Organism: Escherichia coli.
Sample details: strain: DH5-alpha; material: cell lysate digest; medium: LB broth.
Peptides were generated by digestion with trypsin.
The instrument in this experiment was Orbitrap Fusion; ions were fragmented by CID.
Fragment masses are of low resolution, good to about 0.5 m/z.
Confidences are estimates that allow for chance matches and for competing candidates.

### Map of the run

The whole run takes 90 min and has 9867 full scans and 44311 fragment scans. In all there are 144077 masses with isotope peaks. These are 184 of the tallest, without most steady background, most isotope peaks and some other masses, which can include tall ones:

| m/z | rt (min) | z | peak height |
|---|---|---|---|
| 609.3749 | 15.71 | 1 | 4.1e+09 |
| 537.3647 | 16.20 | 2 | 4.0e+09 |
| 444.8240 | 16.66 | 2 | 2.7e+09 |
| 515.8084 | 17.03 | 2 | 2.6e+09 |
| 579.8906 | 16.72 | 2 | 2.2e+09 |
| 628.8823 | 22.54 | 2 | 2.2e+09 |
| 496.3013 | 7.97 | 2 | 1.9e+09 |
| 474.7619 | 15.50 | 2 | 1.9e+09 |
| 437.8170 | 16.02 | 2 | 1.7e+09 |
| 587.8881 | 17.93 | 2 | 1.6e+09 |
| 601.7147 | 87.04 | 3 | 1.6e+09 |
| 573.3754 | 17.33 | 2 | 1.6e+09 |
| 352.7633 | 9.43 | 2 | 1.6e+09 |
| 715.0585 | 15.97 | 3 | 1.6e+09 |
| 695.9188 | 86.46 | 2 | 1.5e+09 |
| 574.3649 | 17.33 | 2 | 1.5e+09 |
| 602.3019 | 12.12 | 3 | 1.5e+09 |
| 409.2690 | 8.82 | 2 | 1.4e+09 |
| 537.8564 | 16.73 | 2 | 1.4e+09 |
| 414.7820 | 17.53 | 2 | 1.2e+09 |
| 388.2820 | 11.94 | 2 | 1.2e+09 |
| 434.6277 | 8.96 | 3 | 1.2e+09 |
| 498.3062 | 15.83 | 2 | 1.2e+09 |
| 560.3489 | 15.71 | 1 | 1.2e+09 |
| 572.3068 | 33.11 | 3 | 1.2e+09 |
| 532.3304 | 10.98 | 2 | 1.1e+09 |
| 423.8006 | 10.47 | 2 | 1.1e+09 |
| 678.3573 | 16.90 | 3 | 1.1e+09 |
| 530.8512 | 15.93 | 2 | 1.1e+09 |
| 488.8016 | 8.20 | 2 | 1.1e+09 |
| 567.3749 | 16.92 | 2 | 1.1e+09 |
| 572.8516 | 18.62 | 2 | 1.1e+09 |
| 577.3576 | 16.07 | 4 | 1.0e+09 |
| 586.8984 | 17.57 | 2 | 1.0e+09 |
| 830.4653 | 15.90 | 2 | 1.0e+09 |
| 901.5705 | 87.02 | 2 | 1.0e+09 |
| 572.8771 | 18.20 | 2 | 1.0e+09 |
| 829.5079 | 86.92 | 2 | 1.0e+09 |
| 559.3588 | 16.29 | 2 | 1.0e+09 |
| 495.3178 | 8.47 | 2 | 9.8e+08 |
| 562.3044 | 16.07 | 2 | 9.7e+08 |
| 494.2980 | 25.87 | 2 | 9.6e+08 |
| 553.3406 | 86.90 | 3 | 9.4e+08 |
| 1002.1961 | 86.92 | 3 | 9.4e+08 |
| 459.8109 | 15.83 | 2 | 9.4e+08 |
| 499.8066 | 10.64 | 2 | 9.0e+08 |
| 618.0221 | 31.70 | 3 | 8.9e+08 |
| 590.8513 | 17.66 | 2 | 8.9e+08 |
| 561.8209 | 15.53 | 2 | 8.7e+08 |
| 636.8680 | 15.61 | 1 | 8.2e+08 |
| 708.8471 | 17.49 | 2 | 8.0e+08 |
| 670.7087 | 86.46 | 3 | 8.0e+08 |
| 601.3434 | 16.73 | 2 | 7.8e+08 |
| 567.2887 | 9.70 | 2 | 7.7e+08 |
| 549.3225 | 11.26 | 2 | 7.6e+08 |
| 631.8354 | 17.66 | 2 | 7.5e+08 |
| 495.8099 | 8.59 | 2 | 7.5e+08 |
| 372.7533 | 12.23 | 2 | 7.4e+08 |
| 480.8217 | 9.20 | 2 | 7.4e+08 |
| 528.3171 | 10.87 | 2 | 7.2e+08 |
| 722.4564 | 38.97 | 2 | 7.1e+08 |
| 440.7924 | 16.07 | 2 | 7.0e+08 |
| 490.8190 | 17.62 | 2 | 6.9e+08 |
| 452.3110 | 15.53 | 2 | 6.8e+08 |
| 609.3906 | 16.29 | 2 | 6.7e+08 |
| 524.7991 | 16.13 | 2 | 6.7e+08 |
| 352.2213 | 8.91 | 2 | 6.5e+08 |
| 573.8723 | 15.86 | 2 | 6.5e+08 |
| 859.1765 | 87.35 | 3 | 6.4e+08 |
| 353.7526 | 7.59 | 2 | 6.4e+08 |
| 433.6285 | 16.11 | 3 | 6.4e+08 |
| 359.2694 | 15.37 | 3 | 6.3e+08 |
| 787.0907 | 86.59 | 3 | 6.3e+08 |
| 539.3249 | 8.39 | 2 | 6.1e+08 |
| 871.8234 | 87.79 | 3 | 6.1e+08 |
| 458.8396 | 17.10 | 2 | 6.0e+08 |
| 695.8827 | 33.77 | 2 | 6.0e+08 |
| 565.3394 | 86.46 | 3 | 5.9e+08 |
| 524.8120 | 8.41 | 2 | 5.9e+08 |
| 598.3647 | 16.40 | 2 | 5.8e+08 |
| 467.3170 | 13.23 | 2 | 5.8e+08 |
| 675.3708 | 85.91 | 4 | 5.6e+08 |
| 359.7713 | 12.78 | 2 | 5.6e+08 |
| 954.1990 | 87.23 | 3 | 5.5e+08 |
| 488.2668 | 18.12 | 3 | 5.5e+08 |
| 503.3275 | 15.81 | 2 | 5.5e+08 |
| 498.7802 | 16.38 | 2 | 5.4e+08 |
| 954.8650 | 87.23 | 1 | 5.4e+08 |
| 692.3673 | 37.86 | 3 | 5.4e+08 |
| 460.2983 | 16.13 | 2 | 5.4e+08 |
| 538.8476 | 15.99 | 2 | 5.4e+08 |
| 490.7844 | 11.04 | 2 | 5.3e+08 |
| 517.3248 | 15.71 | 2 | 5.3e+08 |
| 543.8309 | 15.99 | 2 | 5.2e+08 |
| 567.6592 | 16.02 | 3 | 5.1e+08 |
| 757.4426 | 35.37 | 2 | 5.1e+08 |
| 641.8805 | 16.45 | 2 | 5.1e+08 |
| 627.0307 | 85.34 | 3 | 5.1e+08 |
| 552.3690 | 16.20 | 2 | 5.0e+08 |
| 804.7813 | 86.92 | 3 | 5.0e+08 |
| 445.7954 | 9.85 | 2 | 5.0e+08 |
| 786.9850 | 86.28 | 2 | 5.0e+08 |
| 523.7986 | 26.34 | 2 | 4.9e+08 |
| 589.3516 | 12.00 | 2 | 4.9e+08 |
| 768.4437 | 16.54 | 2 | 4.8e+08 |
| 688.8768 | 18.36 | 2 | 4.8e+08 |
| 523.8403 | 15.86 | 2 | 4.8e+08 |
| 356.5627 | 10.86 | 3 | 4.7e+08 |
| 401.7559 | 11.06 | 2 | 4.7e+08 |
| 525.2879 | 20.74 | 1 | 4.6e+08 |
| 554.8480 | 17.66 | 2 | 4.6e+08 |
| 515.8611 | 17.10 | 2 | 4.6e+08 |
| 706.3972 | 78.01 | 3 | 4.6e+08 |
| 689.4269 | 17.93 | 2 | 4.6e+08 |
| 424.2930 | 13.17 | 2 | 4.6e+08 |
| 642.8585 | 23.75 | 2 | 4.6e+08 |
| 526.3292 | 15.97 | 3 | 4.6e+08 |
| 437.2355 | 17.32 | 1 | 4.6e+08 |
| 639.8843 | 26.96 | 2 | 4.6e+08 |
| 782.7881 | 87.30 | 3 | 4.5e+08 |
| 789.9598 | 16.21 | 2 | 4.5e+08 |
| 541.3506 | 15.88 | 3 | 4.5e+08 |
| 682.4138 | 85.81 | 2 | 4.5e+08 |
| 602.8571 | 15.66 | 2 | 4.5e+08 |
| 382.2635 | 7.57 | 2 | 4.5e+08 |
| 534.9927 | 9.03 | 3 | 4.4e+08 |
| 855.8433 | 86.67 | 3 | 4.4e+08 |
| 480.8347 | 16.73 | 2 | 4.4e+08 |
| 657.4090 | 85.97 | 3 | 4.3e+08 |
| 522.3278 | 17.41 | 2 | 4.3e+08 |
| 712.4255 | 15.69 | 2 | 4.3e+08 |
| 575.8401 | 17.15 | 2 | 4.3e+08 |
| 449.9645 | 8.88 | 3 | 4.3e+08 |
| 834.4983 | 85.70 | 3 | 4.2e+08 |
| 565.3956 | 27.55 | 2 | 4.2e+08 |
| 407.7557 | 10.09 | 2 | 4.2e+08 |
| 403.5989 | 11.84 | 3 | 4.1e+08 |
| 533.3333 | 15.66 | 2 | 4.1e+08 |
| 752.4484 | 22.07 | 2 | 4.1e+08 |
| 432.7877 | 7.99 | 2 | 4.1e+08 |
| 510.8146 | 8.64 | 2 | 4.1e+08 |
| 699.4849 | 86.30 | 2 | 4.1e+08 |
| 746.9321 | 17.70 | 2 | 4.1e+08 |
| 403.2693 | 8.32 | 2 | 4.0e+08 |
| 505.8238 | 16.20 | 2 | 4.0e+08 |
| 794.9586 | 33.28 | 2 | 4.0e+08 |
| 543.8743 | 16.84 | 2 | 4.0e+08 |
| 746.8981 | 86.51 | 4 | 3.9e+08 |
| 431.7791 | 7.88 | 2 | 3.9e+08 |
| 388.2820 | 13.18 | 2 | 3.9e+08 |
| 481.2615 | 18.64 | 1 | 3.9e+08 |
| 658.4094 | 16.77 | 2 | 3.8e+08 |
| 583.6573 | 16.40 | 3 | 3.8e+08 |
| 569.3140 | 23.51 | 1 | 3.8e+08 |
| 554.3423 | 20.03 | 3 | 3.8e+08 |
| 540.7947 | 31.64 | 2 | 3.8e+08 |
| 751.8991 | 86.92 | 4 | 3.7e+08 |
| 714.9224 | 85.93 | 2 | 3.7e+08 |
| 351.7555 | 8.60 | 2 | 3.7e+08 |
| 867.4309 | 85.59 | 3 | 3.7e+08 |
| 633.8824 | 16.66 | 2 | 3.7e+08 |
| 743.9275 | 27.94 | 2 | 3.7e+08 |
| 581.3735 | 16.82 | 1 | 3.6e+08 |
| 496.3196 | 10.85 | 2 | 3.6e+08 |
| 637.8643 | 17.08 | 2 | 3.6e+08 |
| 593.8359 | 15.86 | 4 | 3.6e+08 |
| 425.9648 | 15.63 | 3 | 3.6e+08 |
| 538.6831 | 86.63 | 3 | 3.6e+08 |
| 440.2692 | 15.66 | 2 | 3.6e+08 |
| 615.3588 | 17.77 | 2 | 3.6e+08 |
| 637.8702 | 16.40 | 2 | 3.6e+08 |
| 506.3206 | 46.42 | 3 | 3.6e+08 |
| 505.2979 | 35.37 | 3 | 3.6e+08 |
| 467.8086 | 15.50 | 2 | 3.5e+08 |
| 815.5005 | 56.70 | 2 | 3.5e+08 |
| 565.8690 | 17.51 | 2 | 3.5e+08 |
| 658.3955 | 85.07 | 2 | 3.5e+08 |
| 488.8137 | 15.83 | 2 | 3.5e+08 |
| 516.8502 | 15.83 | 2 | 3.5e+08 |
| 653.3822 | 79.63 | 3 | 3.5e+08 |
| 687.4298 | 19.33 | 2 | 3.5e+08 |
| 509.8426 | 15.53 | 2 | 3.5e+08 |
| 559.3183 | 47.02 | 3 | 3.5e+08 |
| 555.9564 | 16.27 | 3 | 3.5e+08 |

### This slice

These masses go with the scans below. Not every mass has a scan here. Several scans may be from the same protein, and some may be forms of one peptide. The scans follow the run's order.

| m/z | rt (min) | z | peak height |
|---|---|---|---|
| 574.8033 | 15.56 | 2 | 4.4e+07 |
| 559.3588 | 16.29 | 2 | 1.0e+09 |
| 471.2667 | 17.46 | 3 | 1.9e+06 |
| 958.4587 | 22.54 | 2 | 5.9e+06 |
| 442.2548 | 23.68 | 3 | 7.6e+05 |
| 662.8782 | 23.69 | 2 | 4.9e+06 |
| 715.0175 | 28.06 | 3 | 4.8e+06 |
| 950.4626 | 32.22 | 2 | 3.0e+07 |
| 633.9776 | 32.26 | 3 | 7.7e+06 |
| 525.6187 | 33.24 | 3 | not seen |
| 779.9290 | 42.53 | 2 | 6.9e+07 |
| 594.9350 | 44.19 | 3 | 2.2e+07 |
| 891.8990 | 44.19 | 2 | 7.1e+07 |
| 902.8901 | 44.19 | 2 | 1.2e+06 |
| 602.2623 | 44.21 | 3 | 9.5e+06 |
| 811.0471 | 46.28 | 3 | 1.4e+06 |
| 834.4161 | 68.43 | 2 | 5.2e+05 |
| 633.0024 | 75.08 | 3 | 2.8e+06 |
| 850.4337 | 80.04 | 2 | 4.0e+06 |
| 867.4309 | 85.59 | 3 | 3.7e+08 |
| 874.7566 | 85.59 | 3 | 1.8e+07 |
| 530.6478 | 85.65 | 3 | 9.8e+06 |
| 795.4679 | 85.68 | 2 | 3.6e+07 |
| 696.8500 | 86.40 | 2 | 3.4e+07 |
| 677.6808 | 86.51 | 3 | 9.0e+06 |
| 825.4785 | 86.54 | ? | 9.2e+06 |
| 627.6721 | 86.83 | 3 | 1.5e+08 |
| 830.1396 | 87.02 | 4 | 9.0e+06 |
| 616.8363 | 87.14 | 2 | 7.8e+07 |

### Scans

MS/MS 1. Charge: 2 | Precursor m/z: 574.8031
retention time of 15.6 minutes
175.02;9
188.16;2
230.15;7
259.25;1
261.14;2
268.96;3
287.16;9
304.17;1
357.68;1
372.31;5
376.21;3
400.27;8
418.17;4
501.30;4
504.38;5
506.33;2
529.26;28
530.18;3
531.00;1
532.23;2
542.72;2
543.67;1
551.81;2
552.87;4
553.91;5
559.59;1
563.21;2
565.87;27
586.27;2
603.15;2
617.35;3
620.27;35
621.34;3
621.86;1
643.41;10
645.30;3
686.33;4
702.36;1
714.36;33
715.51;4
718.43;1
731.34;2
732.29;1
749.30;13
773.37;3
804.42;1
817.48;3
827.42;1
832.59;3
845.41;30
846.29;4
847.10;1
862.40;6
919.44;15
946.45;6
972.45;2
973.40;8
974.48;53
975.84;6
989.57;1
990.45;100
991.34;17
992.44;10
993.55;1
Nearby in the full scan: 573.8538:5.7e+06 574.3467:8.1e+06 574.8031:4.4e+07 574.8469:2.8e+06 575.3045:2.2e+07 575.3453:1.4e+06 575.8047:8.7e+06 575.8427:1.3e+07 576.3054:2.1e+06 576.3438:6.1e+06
Ion assignments:
y1 +R 175.02
y2 +E 304.17
y4 +AM 506.33
y5 +G 563.21
y6 +G 620.27
y7 +E 749.30
y8 +L 862.40
b1 +[+229.1629]-G 287.16
b2 +L 400.27
b3 +E 529.26
b4 +G 586.27
b5 +G 643.41
b6 +A 714.36
b7 +M 845.41
b8 +E 974.48
y3-NH3 418.17
a2 372.31
a3 501.30
a7 817.48
a8 946.45
p-H2O^2+ 565.87
b3 M+1 530.18
y6 M+1 621.34
b6 M+1 715.51
b7 M+1 846.29
Proposed peptides:
* [+229.1629]-GLEGGAMER | firm

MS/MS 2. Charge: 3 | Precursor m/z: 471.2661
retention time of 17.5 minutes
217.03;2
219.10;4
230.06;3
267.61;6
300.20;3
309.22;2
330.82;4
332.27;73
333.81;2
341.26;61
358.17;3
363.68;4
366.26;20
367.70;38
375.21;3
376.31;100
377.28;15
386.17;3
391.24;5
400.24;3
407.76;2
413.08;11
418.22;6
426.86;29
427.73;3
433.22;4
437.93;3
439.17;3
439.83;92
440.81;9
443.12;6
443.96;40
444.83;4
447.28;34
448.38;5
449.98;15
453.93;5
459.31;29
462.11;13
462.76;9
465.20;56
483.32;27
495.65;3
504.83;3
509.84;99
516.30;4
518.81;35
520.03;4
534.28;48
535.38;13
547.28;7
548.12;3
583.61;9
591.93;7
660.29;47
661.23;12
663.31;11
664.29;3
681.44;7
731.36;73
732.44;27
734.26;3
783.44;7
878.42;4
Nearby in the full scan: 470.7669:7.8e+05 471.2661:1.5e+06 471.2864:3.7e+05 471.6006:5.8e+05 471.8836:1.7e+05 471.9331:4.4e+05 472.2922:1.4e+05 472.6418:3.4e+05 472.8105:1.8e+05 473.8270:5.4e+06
Ion assignments:
y1 +K[+229.1629] 376.31
y2 +A 447.28
y3 +S 534.28
y3^2+ 267.61
y4 +M[+15.9949] 681.44
y4^2+ 341.26
y6^2+ +LA 433.22
b3 +[+229.1629]-ADM 547.28
b4 +L 660.29
b5 +A 731.36
b5^2+ 366.26
b6 +M[+15.9949] 878.42
b6^2+ 439.83
b7^2+ +S 483.32
b8^2+ +A 518.81
y3-H2O 516.30
y4-H2O 663.31
b8-H2O^2+ 509.84
p-H2O^3+ 465.20
y1 M+1 377.28
y2 M+1 448.38
y3 M+1 535.38
b3 M+1 548.12
b4 M+1 661.23
b5 M+1 732.44
Proposed peptides:
* [+229.1629]-ADMLAM[+15.9949]SAK[+229.1629] | firm

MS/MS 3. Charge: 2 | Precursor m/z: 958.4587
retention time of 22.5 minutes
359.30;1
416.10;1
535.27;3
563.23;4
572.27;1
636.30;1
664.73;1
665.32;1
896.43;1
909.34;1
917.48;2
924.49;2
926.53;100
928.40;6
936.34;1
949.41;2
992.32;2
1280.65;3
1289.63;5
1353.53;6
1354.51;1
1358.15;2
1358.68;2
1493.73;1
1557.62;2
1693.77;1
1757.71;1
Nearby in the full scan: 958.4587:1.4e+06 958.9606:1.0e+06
Ion assignments:
y6 636.30
y13 1353.53
b3 +[+229.1629]-EGF 563.23
b6 +PTY 924.49
b10 1280.65
y9-H2O 917.48
a3 535.27
y13 M+1 1354.51
Proposed peptides:
* [+229.1629]-EGFPTYGGLEGGAM[+15.9949]ER | good

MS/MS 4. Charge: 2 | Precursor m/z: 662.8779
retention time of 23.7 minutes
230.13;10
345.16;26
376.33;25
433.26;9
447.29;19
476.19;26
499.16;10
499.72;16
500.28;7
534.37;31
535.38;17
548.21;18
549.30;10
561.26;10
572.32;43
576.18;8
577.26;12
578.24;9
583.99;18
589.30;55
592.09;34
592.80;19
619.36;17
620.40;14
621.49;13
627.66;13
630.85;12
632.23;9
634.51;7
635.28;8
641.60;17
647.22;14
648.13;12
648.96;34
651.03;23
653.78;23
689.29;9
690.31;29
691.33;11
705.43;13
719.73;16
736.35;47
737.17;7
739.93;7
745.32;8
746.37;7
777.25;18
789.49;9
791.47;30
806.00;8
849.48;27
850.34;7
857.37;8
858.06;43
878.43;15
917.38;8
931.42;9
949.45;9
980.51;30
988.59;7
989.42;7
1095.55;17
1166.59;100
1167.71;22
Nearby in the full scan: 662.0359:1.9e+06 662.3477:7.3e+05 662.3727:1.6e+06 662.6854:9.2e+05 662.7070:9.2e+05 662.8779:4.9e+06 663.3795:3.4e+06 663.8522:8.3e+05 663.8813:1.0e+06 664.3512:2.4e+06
Compared with scan 2, the neutral mass is about 87.04 Da lighter. Shared peaks include scan 2's y1, y2 and y3. Shifted by that mass: that scan's b6 to 791.47 (b5 here).
Ion assignments:
y1 +K[+229.1629] 376.33
y2 +A 447.29
y3 +S 534.37
y5 +AM 736.35
y6 +L 849.48
y7 +M 980.51
b1 +[+229.1629]-D 345.16
b2 +M 476.19
b3 +L 589.30
b5 +AM 791.47
b6 +S 878.43
b7 +A 949.45
b7-H2O 931.42
a3 561.26
p-H2O^2+ 653.78
y5 M+1 737.17
y6 M+1 850.34
Proposed peptides:
* [+229.1629]-DMLAMSAK[+229.1629] | firm

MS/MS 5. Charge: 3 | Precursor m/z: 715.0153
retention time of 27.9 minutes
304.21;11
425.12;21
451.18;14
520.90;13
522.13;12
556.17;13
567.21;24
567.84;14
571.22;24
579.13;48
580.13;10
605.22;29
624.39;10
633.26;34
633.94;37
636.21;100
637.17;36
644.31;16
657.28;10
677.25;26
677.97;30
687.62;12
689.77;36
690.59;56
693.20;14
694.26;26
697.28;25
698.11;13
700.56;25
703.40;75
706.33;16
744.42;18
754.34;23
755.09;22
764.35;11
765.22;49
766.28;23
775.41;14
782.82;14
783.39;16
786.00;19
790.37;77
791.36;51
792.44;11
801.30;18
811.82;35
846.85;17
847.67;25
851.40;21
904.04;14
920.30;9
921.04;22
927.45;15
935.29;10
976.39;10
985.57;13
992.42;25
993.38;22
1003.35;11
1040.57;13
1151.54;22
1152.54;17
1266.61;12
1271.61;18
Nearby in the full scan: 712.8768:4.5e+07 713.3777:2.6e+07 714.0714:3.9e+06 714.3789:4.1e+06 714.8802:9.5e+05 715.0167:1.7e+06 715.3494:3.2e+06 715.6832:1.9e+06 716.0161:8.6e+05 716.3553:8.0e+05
Against scan 3, this peptide measures about 227.12 Da heavier. Recurring here: scan 3's y6. Shifted by that mass: that scan's b3 to 790.37 (b5 here), b6 to 1151.54 (b8 here).
Ion assignments:
y2 +ER 304.21
y3 +M[+15.9949] 451.18
y4 +A 522.13
y5 +G 579.13
y6 +G 636.21
y7 +E 765.22
y9 +GL 935.29
y10 +G 992.42
y13^2+ +PTY 677.25
b5 790.37
b8 +PTY 1151.54
b9^2+ +G 605.22
b10^2+ +G 633.26
b11^2+ +L 689.77
b12^2+ +E 754.34
b13^2+ +G 782.82
b14^2+ +G 811.82
b15^2+ +A 846.85
b16^2+ +M[+15.9949] 920.30
b10-H2O^2+ 624.39
y5 M+1 580.13
y6 M+1 637.17
y7 M+1 766.28
b5 M+1 791.36
b8 M+1 1152.54
Proposed peptides:
* [+229.1629]-VQEGFPTYGGLEGGAM[+15.9949]ER | firm

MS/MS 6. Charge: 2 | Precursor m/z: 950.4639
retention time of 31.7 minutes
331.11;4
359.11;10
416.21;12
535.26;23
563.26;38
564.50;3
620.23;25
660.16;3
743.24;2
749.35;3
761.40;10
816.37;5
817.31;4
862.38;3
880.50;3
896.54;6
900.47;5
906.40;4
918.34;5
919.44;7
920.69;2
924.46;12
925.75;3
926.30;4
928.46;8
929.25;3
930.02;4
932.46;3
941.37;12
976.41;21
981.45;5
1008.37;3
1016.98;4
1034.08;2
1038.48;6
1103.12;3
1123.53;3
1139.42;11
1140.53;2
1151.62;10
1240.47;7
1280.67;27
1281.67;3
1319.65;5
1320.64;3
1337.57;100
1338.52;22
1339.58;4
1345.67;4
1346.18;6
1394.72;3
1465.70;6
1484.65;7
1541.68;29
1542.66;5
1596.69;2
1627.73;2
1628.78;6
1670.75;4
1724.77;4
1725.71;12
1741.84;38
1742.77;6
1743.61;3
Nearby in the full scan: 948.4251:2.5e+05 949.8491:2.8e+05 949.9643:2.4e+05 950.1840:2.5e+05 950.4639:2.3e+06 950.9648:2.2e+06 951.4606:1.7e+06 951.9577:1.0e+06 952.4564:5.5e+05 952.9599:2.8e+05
Against scan 3, the neutral mass is about 15.99 Da lighter. Recurring here: scan 3's b6 and b10. Moved by the same mass: scan 3's y6 to 620.23, y13 to 1337.57.
Ion assignments:
y6 620.23
y7 +E 749.35
y8 +L 862.38
y9 +G 919.44
y10 +G 976.41
y11 +Y 1139.42
y12 +T 1240.47
y13 +P 1337.57
y14 +F 1484.65
y15 +G 1541.68
b1 +[+229.1629]-E 359.11
b2 +G 416.21
b5 +FPT 761.40
b6 +Y 924.46
b7 +G 981.45
b8 +G 1038.48
b9 +L 1151.62
b10 +E 1280.67
b12 +GG 1394.72
b13 +A 1465.70
b14 +M 1596.69
b15 +E 1725.71
b6-H2O 906.40
a1 331.11
a3 535.26
a6 896.54
a9 1123.53
y5 or b3 563.26
p-H2O^2+ 941.37
y11 M+1 1140.53
b10 M+1 1281.67
y13 M+1 1338.52
y15 M+1 1542.66
Proposed peptides:
* [+229.1629]-EGFPTYGGLEGGAMER | firm

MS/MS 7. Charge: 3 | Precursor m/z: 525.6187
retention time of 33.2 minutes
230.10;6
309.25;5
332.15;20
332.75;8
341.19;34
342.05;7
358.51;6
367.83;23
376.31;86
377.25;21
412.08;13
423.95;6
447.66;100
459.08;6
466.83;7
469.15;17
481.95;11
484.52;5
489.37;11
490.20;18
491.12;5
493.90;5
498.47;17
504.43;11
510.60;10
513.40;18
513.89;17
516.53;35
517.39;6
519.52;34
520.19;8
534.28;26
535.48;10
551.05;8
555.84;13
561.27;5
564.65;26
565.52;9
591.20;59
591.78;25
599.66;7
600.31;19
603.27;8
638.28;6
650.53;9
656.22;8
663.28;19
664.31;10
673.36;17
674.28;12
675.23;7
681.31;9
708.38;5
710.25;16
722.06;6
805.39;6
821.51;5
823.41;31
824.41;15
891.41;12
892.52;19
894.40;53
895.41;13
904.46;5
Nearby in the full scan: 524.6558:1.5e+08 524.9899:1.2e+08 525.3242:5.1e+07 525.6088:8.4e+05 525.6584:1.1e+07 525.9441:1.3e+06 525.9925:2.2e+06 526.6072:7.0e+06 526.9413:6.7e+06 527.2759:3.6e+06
Compared with scan 2, this peptide measures about 163.06 Da heavier. Recurring here: that scan's y1, y3, y4 and y4^2+. Moved by the same mass, divided by the ion's charge: scan 2's b3 to 710.25 (b4 here), b4 to 823.41 (b5 here), b5 to 894.40 (b6 here), b5^2+ to 447.66 (b6^2+ here), b7^2+ to 564.65 (b8^2+ here).
Ion assignments:
y1 +K[+229.1629] 376.31
y3 +SA 534.28
y4 +M[+15.9949] 681.31
y4^2+ 341.19
b4 710.25
b5 +L 823.41
b6 +A 894.40
b6^2+ 447.66
b8^2+ +M[+15.9949]S 564.65
b9^2+ +A 600.31
y5-H2O^2+ 367.83
b3-H2O 561.27
b5-H2O 805.39
b8-H2O^2+ 555.84
b9-H2O^2+ 591.20
p-H2O^3+ 519.52
y1 M+1 377.25
b5 M+1 824.41
b6 M+1 895.41
Proposed peptides:
* [+229.1629]-YADMLAM[+15.9949]SAK[+229.1629] | firm

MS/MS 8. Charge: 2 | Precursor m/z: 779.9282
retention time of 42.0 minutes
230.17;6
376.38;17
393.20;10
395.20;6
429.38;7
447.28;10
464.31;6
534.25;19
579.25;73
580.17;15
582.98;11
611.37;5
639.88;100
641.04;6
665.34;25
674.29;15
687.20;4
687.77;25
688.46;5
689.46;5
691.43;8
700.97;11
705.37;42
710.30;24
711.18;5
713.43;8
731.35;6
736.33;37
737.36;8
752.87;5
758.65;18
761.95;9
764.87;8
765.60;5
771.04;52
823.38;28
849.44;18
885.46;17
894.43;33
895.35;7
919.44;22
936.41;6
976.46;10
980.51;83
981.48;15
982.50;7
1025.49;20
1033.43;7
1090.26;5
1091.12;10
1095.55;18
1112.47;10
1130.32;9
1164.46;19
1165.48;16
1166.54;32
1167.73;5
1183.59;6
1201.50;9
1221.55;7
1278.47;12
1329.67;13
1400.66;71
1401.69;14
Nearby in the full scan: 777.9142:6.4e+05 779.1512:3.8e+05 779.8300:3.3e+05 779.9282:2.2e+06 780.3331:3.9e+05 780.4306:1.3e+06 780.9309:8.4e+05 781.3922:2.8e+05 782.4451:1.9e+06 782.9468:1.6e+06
Compared with scan 7, this peptide measures about 15.99 Da lighter. The peaks in common include scan 7's b4, b5, b6, y1 and y3. Moved by the same mass: scan 7's y4 to 665.34.
Ion assignments:
y1 +K[+229.1629] 376.38
y2 +A 447.28
y3 +S 534.25
y4 +M 665.34
y5 +A 736.33
y6 +L 849.44
y7 +M 980.51
y8 +D 1095.55
y9 +A 1166.54
b1 +[+229.1629]-Y 393.20
b2 +A 464.31
b3 +D 579.25
b4 +M 710.30
b5 +L 823.38
b6 +A 894.43
b7 +M 1025.49
b8 +S 1112.47
b9 +A 1183.59
y2-H2O 429.38
p-H2O^2+ 771.04
b3 M+1 580.17
b4 M+1 711.18
y5 M+1 737.36
b6 M+1 895.35
y7 M+1 981.48
y9 M+1 1167.73
Proposed peptides:
* [+229.1629]-YADMLAMSAK[+229.1629] | firm

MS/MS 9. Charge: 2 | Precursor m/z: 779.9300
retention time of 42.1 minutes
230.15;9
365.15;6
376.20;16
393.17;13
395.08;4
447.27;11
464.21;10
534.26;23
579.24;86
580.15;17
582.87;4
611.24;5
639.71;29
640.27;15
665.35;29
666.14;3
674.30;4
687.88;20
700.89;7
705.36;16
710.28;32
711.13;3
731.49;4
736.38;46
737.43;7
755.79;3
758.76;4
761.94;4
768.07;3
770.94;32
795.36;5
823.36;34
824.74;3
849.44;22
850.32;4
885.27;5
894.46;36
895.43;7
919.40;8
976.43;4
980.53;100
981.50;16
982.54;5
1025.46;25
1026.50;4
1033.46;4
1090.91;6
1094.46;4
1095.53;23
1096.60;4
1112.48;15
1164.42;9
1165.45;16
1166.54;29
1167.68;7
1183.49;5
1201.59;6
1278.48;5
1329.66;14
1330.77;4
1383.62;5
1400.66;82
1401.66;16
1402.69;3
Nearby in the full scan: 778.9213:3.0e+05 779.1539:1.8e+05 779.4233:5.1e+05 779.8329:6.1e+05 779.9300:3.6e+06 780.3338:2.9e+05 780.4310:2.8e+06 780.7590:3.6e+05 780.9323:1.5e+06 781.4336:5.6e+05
Same precursor as scan 8 and at about the same time. The peaks in common include scan 8's y2, y3, y4, y5, y6, y7, y8 and y9.
Ion assignments:
y1 +K[+229.1629] 376.20
y2 +A 447.27
y3 +S 534.26
y4 +M 665.35
y5 +A 736.38
y6 +L 849.44
y7 +M 980.53
y8 +D 1095.53
y9 +A 1166.54
b1 +[+229.1629]-Y 393.17
b2 +A 464.21
b3 +D 579.24
b4 +M 710.28
b5 +L 823.36
b6 +A 894.46
b7 +M 1025.46
b8 +S 1112.48
b9 +A 1183.49
b8-H2O 1094.46
b9-H2O 1165.45
a1 365.15
a5 795.36
p-H2O^2+ 770.94
b3 M+1 580.15
b4 M+1 711.13
y5 M+1 737.43
y6 M+1 850.32
b6 M+1 895.43
y7 M+1 981.50
b7 M+1 1026.50
y8 M+1 1096.60
y9 M+1 1167.68
Proposed peptides:
* [+229.1629]-YADMLAMSAK[+229.1629] | firm

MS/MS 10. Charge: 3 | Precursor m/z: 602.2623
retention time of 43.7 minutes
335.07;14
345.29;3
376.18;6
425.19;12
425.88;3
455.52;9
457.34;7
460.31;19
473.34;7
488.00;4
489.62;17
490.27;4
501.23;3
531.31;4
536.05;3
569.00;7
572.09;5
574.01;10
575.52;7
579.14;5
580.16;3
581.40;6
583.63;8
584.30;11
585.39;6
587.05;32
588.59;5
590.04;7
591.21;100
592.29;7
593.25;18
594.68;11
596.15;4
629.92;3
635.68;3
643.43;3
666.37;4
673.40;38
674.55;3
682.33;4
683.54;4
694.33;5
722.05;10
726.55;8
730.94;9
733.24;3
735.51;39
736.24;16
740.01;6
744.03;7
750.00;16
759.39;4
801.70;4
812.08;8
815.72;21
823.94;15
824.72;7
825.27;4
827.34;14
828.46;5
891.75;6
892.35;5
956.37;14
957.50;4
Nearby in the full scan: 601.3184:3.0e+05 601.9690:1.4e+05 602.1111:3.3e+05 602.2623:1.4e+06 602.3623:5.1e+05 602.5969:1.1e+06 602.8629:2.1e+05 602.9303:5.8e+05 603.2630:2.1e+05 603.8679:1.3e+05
Ion assignments:
y2 +C[+57.0215]R 335.07
y4 +TE[+21.9819] 587.05
y5 +Y 750.00
y6^2+ +V 425.19
y10^2+ 673.40
y11^2+ +D 730.94
b2 +[+229.1629]-DD 460.31
b4 +SF 694.33
b6 +FD 956.37
b10^2+ 735.51
b11^2+ +C[+57.0215] 815.72
b6 M+1 957.50
Proposed peptides:
* [+229.1629]-DDSFFDVYTEC[+57.0215]R, carrying a sodium ion in place of a proton (+21.982 Da) at an undetermined site | good

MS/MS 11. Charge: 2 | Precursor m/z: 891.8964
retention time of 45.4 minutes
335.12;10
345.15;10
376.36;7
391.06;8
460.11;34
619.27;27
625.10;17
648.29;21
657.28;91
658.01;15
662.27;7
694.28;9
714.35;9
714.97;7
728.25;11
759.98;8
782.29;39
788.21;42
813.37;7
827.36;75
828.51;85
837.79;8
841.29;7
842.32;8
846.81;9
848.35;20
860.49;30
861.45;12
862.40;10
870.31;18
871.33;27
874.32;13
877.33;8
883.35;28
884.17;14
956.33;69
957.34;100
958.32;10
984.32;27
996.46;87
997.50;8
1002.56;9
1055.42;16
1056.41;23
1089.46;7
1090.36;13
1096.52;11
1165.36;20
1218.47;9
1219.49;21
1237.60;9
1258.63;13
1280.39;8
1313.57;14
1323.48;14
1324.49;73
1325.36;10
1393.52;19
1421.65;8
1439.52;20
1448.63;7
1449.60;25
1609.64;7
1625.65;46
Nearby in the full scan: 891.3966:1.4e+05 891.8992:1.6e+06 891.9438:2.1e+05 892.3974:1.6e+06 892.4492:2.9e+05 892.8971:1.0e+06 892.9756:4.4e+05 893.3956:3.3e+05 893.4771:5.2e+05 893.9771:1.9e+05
Compared with scan 10, the neutral mass is about 21.99 Da lighter. Shared peaks include that scan's b2, b4, b6 and y2. Shifted by that mass, divided by the ion's charge: scan 10's y5 to 728.25, y10^2+ to 662.27.
Ion assignments:
y2 +C[+57.0215]R 335.12
y5 +YTE 728.25
y6 +V 827.36
y8 +FD 1089.46
y10 +SF 1323.48
y10^2+ 662.27
b1 +[+229.1629]-D 345.15
b2 +D 460.11
b4 +SF 694.28
b5 +F 841.29
b6 +D 956.33
b7 +V 1055.42
b8 +Y 1218.47
b10 +TE 1448.63
y9-NH3 1219.49
y11-NH3 1421.65
a5 813.37
Proposed peptides:
* [+229.1629]-DDSFFDVYTEC[+57.0215]R | firm

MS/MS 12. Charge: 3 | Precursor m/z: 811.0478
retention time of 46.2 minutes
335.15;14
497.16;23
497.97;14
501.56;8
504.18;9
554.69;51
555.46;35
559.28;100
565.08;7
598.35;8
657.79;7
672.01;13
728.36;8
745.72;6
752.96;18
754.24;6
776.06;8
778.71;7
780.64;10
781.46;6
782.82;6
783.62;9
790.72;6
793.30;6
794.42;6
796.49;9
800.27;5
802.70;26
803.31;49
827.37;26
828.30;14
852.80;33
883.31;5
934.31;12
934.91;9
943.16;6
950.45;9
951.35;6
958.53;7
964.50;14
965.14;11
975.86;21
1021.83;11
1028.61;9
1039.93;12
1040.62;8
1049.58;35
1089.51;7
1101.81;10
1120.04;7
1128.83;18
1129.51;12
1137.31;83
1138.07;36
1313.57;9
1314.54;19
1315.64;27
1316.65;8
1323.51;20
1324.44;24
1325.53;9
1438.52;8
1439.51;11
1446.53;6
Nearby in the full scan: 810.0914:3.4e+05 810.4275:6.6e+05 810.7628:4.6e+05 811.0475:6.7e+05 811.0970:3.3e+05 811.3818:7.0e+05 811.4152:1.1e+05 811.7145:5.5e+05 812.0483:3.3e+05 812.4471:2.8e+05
Against scan 11, this peptide measures about 648.34 Da heavier. Shared peaks include that scan's y2, y5, y6, y8 and y10.
Ion assignments:
y2 +C[+57.0215]R 335.15
y4 +TE 565.08
y5 +Y 728.36
y6 +V 827.37
y8 +FD 1089.51
y10 +SF 1323.51
y11 +D 1438.52
y14^2+ +MK[+229.1629]D 1021.83
b4^2+ 497.16
b5^2+ +D 554.69
b6^2+ +S 598.35
b7^2+ +F 672.01
b8^2+ +F 745.72
b9^2+ +D 803.31
b10^2+ +V 852.80
b11^2+ +Y 934.31
b14^2+ +TEC[+57.0215] 1128.83
b13-H2O^2+ 1039.93
b14-H2O^2+ 1120.04
y6 M+1 828.30
Proposed peptides:
* [+229.1629]-C[+57.0215]MK[+229.1629]DDSFFDVYTEC[+57.0215]R | firm

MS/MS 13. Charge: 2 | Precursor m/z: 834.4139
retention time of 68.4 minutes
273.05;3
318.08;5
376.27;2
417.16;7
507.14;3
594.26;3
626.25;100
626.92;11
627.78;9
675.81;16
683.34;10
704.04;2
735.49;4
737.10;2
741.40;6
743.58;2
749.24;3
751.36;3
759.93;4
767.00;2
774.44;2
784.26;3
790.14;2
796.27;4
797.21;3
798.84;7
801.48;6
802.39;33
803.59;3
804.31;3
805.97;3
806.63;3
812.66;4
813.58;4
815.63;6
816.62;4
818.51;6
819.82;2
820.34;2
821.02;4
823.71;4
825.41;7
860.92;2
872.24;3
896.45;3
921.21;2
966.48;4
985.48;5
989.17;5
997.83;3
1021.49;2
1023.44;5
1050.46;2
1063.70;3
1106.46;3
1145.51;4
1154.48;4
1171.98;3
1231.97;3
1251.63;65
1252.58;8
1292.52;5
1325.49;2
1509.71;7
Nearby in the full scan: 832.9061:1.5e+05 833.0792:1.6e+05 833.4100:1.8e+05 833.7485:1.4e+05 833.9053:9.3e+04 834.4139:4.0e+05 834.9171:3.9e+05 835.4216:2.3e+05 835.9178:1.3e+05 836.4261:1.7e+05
Ion assignments:
y1 +K[+229.1629] 376.27
y3 +C[+57.0215]M[+15.9949] 683.34
y4 +L 796.27
y6 +GL 966.48
y7 +G 1023.44
y8 +M 1154.48
y9 +P 1251.63
y9^2+ 626.25
y10^2+ +V 675.81
b3 +DAM 318.08
b4 +V 417.16
b9 872.24
b10 +L 985.48
b11 +C[+57.0215] 1145.51
b12 +M[+15.9949] 1292.52
p-H2O^2+ 825.41
y4 M+1 797.21
y9 M+1 1252.58
Proposed peptides:
* DAMVPMGGLLC[+57.0215]M[+15.9949]K[+229.1629] | firm

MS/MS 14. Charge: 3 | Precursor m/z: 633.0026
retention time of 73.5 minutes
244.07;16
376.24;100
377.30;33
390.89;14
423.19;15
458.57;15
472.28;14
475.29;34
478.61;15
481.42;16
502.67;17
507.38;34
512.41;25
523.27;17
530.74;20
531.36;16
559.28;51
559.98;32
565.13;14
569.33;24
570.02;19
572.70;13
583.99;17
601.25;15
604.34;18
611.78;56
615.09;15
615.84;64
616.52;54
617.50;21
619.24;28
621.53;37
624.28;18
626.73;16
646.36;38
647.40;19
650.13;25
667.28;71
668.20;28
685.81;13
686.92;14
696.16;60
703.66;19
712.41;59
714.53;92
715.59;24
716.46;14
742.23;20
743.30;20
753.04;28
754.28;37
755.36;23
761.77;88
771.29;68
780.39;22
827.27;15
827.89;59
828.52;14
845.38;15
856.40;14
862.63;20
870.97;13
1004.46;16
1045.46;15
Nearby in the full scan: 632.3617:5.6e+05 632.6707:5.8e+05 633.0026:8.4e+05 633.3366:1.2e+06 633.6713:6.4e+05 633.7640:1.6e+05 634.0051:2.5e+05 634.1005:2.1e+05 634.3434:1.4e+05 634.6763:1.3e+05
Ion assignments:
y1 +K[+229.1629] 376.24
y2 +M 507.38
y3 +C[+57.0215] 667.28
y4 +L 780.39
y4^2+ 390.89
b4 646.36
b8 1004.46
b8^2+ 502.67
b9^2+ +L 559.28
b10^2+ +L 615.84
b11^2+ +C[+57.0215] 696.16
b12^2+ +M 761.77
y1 M+1 377.30
b4 M+1 647.40
y3 M+1 668.20
Proposed peptides:
* [+229.1629]-DAMVPM[+15.9949]GGLLC[+57.0215]MK[+229.1629] | good

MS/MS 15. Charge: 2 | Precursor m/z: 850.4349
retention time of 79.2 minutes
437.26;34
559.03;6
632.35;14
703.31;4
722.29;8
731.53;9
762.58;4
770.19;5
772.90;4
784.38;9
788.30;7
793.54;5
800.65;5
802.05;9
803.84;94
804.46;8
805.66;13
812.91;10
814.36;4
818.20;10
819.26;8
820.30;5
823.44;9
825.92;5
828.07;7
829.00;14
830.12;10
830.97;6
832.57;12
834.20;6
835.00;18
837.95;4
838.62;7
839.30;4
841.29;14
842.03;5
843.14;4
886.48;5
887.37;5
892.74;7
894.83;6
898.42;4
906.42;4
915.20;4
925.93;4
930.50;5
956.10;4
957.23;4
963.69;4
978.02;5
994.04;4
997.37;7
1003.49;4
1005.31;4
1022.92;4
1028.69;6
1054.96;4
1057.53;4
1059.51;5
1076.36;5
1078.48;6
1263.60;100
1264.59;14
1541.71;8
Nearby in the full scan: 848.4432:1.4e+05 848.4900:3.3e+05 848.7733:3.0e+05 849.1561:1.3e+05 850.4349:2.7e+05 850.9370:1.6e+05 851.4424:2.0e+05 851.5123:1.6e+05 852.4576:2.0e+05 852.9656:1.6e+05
Ion assignments:
y4 437.26
y7 +EGF 770.19
y8 +Q 898.42
y9 +V 997.37
b4 703.31
b6 +VQ 930.50
b7 +E 1059.51
b9 +GF 1263.60
y10-H2O 1078.48
b5-H2O 784.38
p-H2O^2+ 841.29
b9 M+1 1264.59
Proposed peptides:
* [+229.1629]-TLC[+57.0215]VVQEGFPTYG | fair

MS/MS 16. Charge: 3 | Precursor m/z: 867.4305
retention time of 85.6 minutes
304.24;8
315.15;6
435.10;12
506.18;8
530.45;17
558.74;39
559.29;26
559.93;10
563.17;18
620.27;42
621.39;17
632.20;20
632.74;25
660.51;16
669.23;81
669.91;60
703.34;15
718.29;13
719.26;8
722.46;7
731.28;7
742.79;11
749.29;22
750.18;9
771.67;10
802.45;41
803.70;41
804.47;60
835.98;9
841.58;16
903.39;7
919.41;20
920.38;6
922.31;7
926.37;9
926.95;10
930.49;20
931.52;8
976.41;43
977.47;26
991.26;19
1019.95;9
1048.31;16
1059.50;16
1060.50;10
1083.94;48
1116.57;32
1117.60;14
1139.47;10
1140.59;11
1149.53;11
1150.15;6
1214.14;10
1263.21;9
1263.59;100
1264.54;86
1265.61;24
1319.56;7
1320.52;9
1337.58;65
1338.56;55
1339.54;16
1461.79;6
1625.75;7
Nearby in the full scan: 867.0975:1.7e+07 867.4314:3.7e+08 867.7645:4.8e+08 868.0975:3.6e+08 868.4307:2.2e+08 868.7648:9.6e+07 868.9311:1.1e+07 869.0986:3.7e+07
Relative to scan 6, the neutral mass is about 700.36 Da heavier. Recurring here: scan 6's y6, y7, y9, y10, y11 and y13. Shifted by that mass: scan 6's b1 to 1059.50 (b7 here), b2 to 1116.57 (b8 here), b5 to 1461.79 (b11 here).
Ion assignments:
y2 +ER 304.24
y3 +M 435.10
y4 +A 506.18
y5 +G 563.17
y6 +G 620.27
y7 +E 749.29
y9 +GL 919.41
y10 +G 976.41
y11 +Y 1139.47
y13 +PT 1337.58
y13^2+ 669.23
y14^2+ +F 742.79
y15^2+ +G 771.67
y16^2+ +E 835.98
b4 703.34
b5 +V 802.45
b6 +Q 930.49
b7 +E 1059.50
b7^2+ 530.45
b8 +G 1116.57
b8^2+ 558.74
b9 +F 1263.59
b11 +PT 1461.79
b13^2+ +YG 841.58
b15^2+ +GL 926.95
b16^2+ +E 991.26
b17^2+ +G 1019.95
b18^2+ +G 1048.31
b19^2+ +A 1083.94
b20^2+ +M 1149.53
y13-H2O 1319.56
y13-NH3 1320.52
y13-H2O^2+ 660.51
b11-H2O^2+ 722.46
y6 M+1 621.39
y7 M+1 750.18
y9 M+1 920.38
b6 M+1 931.52
y10 M+1 977.47
b7 M+1 1060.50
b8 M+1 1117.60
b9 M+1 1264.54
y13 M+1 1338.56
Proposed peptides:
* [+229.1629]-TLC[+57.0215]VVQEGFPTYGGLEGGAMER | firm

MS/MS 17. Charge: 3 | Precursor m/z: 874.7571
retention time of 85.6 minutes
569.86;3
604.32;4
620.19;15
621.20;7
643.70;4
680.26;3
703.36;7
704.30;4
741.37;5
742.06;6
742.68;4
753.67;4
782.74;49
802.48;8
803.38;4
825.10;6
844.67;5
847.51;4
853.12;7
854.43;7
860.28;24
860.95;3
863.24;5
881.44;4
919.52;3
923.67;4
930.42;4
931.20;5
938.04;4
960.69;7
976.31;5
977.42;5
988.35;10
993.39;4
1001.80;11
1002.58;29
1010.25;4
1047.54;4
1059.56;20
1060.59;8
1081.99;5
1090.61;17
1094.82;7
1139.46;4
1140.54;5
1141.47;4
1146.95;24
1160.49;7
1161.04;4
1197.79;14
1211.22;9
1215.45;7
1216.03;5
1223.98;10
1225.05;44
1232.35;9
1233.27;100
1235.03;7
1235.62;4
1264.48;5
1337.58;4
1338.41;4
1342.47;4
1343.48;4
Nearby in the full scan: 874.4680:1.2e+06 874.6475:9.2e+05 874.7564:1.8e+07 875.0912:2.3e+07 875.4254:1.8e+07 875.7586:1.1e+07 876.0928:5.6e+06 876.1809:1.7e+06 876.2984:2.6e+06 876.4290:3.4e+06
Against scan 16, this peptide measures about 21.98 Da heavier. Shared peaks include scan 16's b4, b5, b6, y6, y9, y10, y11 and y13.
Ion assignments:
y6 620.19
y9 +GLE 919.52
y10 +G 976.31
y11 +Y 1139.46
y13 +PT 1337.58
y21^2+ 1146.95
b3 +[+229.1629]-TLC[+57.0215] 604.32
b4 +V 703.36
b5 +V 802.48
b6 +Q 930.42
b21^2+ 1225.05
b16^2+ or y19-NH3^2+ 1001.80
y6 M+1 621.20
b4 M+1 704.30
b5 M+1 803.38
y13 M+1 1338.41
Proposed peptides:
* [+229.1629]-TLC[+57.0215]VVQEGFPTYGGLEGGAMER + a sodium ion in place of a proton (+21.982 Da) (site open) | good

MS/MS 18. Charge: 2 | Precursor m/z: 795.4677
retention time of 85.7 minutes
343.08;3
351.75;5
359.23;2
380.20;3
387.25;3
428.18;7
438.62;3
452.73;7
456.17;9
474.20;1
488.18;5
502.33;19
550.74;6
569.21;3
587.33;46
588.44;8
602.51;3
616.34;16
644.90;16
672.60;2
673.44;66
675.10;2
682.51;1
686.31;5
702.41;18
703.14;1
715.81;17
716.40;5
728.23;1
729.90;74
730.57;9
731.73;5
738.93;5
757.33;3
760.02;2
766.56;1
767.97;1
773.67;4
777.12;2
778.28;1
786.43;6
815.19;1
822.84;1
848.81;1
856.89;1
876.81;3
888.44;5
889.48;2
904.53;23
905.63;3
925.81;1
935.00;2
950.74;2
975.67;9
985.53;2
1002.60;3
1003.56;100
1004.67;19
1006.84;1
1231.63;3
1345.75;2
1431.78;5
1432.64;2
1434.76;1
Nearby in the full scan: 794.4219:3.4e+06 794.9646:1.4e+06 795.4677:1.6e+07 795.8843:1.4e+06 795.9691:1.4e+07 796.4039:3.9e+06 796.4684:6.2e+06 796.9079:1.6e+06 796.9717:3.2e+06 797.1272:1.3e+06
Ion assignments:
y4 359.23
y6 +PM 587.33
y7 +V 686.31
y9 +AM 888.44
b2 +[+229.1629]-K[+229.1629]D 702.41
b4 +AM 904.53
b5^2+ +V 502.33
b7 +PM 1231.63
b7^2+ 616.34
b8^2+ +G 644.90
b9 +G 1345.75
b9^2+ 673.44
b10^2+ +L 729.90
y6-H2O 569.21
a5 975.67
b5 or y10 1003.56
p-H2O^2+ 786.43
y6 M+1 588.44
y9 M+1 889.48
b4 M+1 905.63
Proposed peptides:
* [+229.1629]-K[+229.1629]DAMVPMGGLL | firm

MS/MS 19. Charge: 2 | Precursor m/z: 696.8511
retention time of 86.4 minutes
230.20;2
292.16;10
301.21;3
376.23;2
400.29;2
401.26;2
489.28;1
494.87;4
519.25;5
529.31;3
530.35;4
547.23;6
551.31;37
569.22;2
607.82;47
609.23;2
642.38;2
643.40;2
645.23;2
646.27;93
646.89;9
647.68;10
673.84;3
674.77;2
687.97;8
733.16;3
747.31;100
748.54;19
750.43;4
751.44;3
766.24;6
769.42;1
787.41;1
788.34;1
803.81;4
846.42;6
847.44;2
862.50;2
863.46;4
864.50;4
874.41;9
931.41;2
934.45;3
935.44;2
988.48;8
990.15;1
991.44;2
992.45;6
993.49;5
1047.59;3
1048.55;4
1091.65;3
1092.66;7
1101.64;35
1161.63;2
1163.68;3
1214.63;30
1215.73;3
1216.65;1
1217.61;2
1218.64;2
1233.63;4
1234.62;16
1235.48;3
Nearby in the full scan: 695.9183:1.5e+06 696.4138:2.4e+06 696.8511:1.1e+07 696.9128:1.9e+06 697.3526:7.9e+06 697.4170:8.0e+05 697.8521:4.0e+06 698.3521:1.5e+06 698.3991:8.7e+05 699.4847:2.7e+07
Ion assignments:
y2 +LC[+57.0215] 292.16
y7 747.31
y10 +AMV 1048.55
b3 +[+229.1629]-DAM 547.23
b4 +V 646.27
b6 +PM 874.41
b7 +G 931.41
b8 +G 988.48
b9 +L 1101.64
b10 +L 1214.63
b3-H2O 529.31
p-H2O^2+ 687.97
b10 M+1 1215.73
Proposed peptides:
* [+229.1629]-DAMVPMGGLLC[+57.0215] | firm

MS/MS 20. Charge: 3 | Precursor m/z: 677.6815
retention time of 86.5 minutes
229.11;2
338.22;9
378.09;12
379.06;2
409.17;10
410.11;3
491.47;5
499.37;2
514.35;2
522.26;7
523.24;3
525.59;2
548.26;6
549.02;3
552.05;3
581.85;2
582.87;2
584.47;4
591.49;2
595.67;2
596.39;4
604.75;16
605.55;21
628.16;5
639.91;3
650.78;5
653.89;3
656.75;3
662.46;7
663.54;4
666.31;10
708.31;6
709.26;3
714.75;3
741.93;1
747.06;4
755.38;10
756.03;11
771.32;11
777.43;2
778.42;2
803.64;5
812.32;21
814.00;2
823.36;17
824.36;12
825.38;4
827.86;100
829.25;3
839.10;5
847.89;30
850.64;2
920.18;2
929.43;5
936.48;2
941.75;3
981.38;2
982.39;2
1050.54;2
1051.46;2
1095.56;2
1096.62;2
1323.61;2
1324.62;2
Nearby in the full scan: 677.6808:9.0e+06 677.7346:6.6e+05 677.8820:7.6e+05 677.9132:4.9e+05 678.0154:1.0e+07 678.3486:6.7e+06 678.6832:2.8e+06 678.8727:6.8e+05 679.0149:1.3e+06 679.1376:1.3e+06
Ion assignments:
y2 +YR 338.22
y3 +A 409.17
y4 +L 522.26
y5 +W 708.31
y6 +D 823.36
y7 +L 936.48
y8 +N 1050.54
b3 +[+229.1629]-VGL 499.37
b5 +YD 777.43
b7 +GM[+15.9949] 981.38
b8 +N 1095.56
b8^2+ 548.26
b9^2+ +L 604.75
b10 +D 1323.61
b11^2+ +W 755.38
b12^2+ +L 812.32
b13^2+ +A 847.89
y3 M+1 410.11
y4 M+1 523.24
y5 M+1 709.26
b7 M+1 982.39
Proposed peptides:
* [+229.1629]-VGLYDGM[+15.9949]NLDWLAYR | good

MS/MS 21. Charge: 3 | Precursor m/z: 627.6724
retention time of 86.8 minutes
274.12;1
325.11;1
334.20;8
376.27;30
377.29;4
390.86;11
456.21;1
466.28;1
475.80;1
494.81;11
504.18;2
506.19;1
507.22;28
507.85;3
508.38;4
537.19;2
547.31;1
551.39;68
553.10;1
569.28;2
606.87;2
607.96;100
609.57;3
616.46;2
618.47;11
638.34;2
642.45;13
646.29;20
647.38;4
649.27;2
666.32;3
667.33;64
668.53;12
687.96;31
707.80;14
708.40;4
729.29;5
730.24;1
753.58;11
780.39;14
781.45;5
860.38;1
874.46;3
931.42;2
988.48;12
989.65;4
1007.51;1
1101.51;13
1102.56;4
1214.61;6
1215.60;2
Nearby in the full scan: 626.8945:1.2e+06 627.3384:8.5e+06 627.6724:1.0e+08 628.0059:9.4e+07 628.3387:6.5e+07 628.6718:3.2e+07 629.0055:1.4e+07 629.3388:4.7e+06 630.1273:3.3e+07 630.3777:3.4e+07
Relative to scan 14, this peptide measures about 15.99 Da lighter. The peaks in common include scan 14's b4, y1, y2, y3, y4 and y4^2+. Moved by the same mass, divided by the ion's charge: that scan's b8 to 988.48, b8^2+ to 494.81, b9^2+ to 551.39, b10^2+ to 607.96, b11^2+ to 687.96.
Ion assignments:
y1 +K[+229.1629] 376.27
y2 +M 507.22
y3 +C[+57.0215] 667.33
y3^2+ 334.20
y4 +L 780.39
y4^2+ 390.86
y7 +GGL 1007.51
y9^2+ +PM 618.47
b4 646.29
b6 +PM 874.46
b7 +G 931.42
b8 +G 988.48
b8^2+ 494.81
b9 +L 1101.51
b9^2+ 551.39
b10 +L 1214.61
b10^2+ 607.96
b11^2+ +C[+57.0215] 687.96
b12^2+ +M 753.58
y3-H2O 649.27
y1 M+1 377.29
b4 M+1 647.38
y4 M+1 781.45
b8 M+1 989.65
b9 M+1 1102.56
b10 M+1 1215.60
Proposed peptides:
* [+229.1629]-DAMVPMGGLLC[+57.0215]MK[+229.1629] | firm

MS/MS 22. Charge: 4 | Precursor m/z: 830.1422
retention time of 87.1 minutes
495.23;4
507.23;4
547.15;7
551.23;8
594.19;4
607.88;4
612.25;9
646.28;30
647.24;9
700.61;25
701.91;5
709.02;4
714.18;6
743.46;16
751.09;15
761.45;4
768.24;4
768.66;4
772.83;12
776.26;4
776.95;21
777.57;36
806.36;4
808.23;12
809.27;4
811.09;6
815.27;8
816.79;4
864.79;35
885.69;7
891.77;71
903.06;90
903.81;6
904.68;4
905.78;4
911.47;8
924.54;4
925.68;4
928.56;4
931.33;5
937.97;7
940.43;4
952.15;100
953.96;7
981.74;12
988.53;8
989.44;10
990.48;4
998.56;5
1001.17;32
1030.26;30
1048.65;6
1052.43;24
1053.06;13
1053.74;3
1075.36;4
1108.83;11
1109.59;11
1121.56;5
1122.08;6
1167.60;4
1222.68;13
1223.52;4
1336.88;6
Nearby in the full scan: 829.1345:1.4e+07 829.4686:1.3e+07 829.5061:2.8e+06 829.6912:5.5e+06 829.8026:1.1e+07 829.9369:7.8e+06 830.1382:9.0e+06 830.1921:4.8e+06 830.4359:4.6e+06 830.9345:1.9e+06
Compared with scan 21, this peptide measures about 1436.54 Da heavier. The peaks in common include scan 21's b4, b7 and b8. Moved by the same mass, divided by the ion's charge: scan 21's y3^2+ to 1052.43 (y15^2+ here), y4^2+ to 1108.83 (y16^2+ here), y9^2+ to 1336.88 (y21^2+ here).
Ion assignments:
y14^2+ 1001.17
y15^2+ +C 1052.43
y16^2+ +L 1108.83
y17^3+ +L 777.57
y19^2+ +GG 1222.68
y21^2+ +PM 1336.88
y21^3+ 891.77
b3 +[+229.1629]-DAM 547.15
b4 +V 646.28
b5 +P 743.46
b7 +MG 931.33
b8 +G 988.53
b13^2+ 911.47
b4 M+1 647.24
Proposed peptides:
* [+229.1629]-DAMVPMGGLLCM[+15.9949]K[+229.1629]DDSFFDVYTECR | good

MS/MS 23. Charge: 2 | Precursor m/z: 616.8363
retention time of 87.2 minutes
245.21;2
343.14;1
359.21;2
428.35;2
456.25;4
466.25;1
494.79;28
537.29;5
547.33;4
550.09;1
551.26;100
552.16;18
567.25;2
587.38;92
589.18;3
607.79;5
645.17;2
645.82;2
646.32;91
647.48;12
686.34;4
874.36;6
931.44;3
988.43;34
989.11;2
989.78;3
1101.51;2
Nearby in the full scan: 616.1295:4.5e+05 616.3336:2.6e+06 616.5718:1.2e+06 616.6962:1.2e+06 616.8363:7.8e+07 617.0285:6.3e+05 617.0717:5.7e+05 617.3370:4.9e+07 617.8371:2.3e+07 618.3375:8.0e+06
Relative to scan 19, the neutral mass is about 160.03 Da lighter. The peaks in common include that scan's b3, b4, b6, b7, b8 and b9. Shifted by that mass: that scan's y7 to 587.38 (y6 here).
Ion assignments:
y2 +LL 245.21
y4 +GG 359.21
y6 +PM 587.38
y7 +V 686.34
b3 +[+229.1629]-DAM 547.33
b4 +V 646.32
b6 +PM 874.36
b7 +G 931.44
b8 +G 988.43
b9 +L 1101.51
p-H2O^2+ 607.79
b4 M+1 647.48
Proposed peptides:
* [+229.1629]-DAMVPMGGLL | firm

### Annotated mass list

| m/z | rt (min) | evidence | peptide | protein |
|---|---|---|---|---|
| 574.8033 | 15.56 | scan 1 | [+229.1629]-GLEGGAMER | tnaA |
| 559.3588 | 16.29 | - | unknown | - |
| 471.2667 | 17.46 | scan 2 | [+229.1629]-ADMLAM[+15.9949]SAK[+229.1629] | tnaA |
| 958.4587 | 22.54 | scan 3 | [+229.1629]-EGFPTYGGLEGGAM[+15.9949]ER | tnaA |
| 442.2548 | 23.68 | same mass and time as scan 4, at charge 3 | [+229.1629]-DMLAMSAK[+229.1629] | tnaA |
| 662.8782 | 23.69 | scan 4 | [+229.1629]-DMLAMSAK[+229.1629] | tnaA |
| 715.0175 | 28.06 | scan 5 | [+229.1629]-VQEGFPTYGGLEGGAM[+15.9949]ER | tnaA |
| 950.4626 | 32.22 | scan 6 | [+229.1629]-EGFPTYGGLEGGAMER | tnaA |
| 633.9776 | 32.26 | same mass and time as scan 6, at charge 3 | [+229.1629]-EGFPTYGGLEGGAMER | tnaA |
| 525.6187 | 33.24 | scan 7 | [+229.1629]-YADMLAM[+15.9949]SAK[+229.1629] | tnaA |
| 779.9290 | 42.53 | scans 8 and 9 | [+229.1629]-YADMLAMSAK[+229.1629] | tnaA |
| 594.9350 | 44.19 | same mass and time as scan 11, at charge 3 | [+229.1629]-DDSFFDVYTEC[+57.0215]R | tnaA |
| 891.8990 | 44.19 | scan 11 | [+229.1629]-DDSFFDVYTEC[+57.0215]R | tnaA |
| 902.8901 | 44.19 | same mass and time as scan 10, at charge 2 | [+229.1629]-DDSFFDVYTEC[+57.0215]R and a sodium ion in place of a proton (+21.982 Da), position not fixed by the fragments | tnaA |
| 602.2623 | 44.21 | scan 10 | [+229.1629]-DDSFFDVYTEC[+57.0215]R and a sodium ion in place of a proton (+21.982 Da), position not fixed by the fragments | tnaA |
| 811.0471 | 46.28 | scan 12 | [+229.1629]-C[+57.0215]MK[+229.1629]DDSFFDVYTEC[+57.0215]R | tnaA |
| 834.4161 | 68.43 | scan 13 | DAMVPMGGLLC[+57.0215]M[+15.9949]K[+229.1629] | tnaA |
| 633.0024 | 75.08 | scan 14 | [+229.1629]-DAMVPM[+15.9949]GGLLC[+57.0215]MK[+229.1629] | tnaA |
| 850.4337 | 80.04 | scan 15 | [+229.1629]-TLC[+57.0215]VVQEGFPTYG (uncertain) | tnaA, if the peptide is right |
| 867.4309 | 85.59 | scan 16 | [+229.1629]-TLC[+57.0215]VVQEGFPTYGGLEGGAMER | tnaA |
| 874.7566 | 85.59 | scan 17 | [+229.1629]-TLC[+57.0215]VVQEGFPTYGGLEGGAMER and a sodium ion in place of a proton (+21.982 Da), position not fixed by the fragments | tnaA |
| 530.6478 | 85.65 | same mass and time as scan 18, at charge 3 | [+229.1629]-K[+229.1629]DAMVPMGGLL | tnaA |
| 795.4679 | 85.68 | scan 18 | [+229.1629]-K[+229.1629]DAMVPMGGLL | tnaA |
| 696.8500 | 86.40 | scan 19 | [+229.1629]-DAMVPMGGLLC[+57.0215] | tnaA |
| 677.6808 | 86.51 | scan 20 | [+229.1629]-VGLYDGM[+15.9949]NLDWLAYR | tnaA |
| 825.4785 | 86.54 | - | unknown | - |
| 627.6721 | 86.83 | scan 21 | [+229.1629]-DAMVPMGGLLC[+57.0215]MK[+229.1629] | tnaA |
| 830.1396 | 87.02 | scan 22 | [+229.1629]-DAMVPMGGLLCM[+15.9949]K[+229.1629]DDSFFDVYTECR | tnaA |
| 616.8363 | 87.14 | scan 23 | [+229.1629]-DAMVPMGGLL | tnaA |

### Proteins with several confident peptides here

- Scans 1, 2, 3, 4, 5, 6, 7, 8, 9, 10, 11, 12, 13, 14, 16, 17, 18, 19, 20, 21, 22 and 23: 15 peptides of Tryptophanase (tnaA, P0A853). These scans cover residues 260-317 and 320-334 of its 471 residues. Scan 15 may belong here too.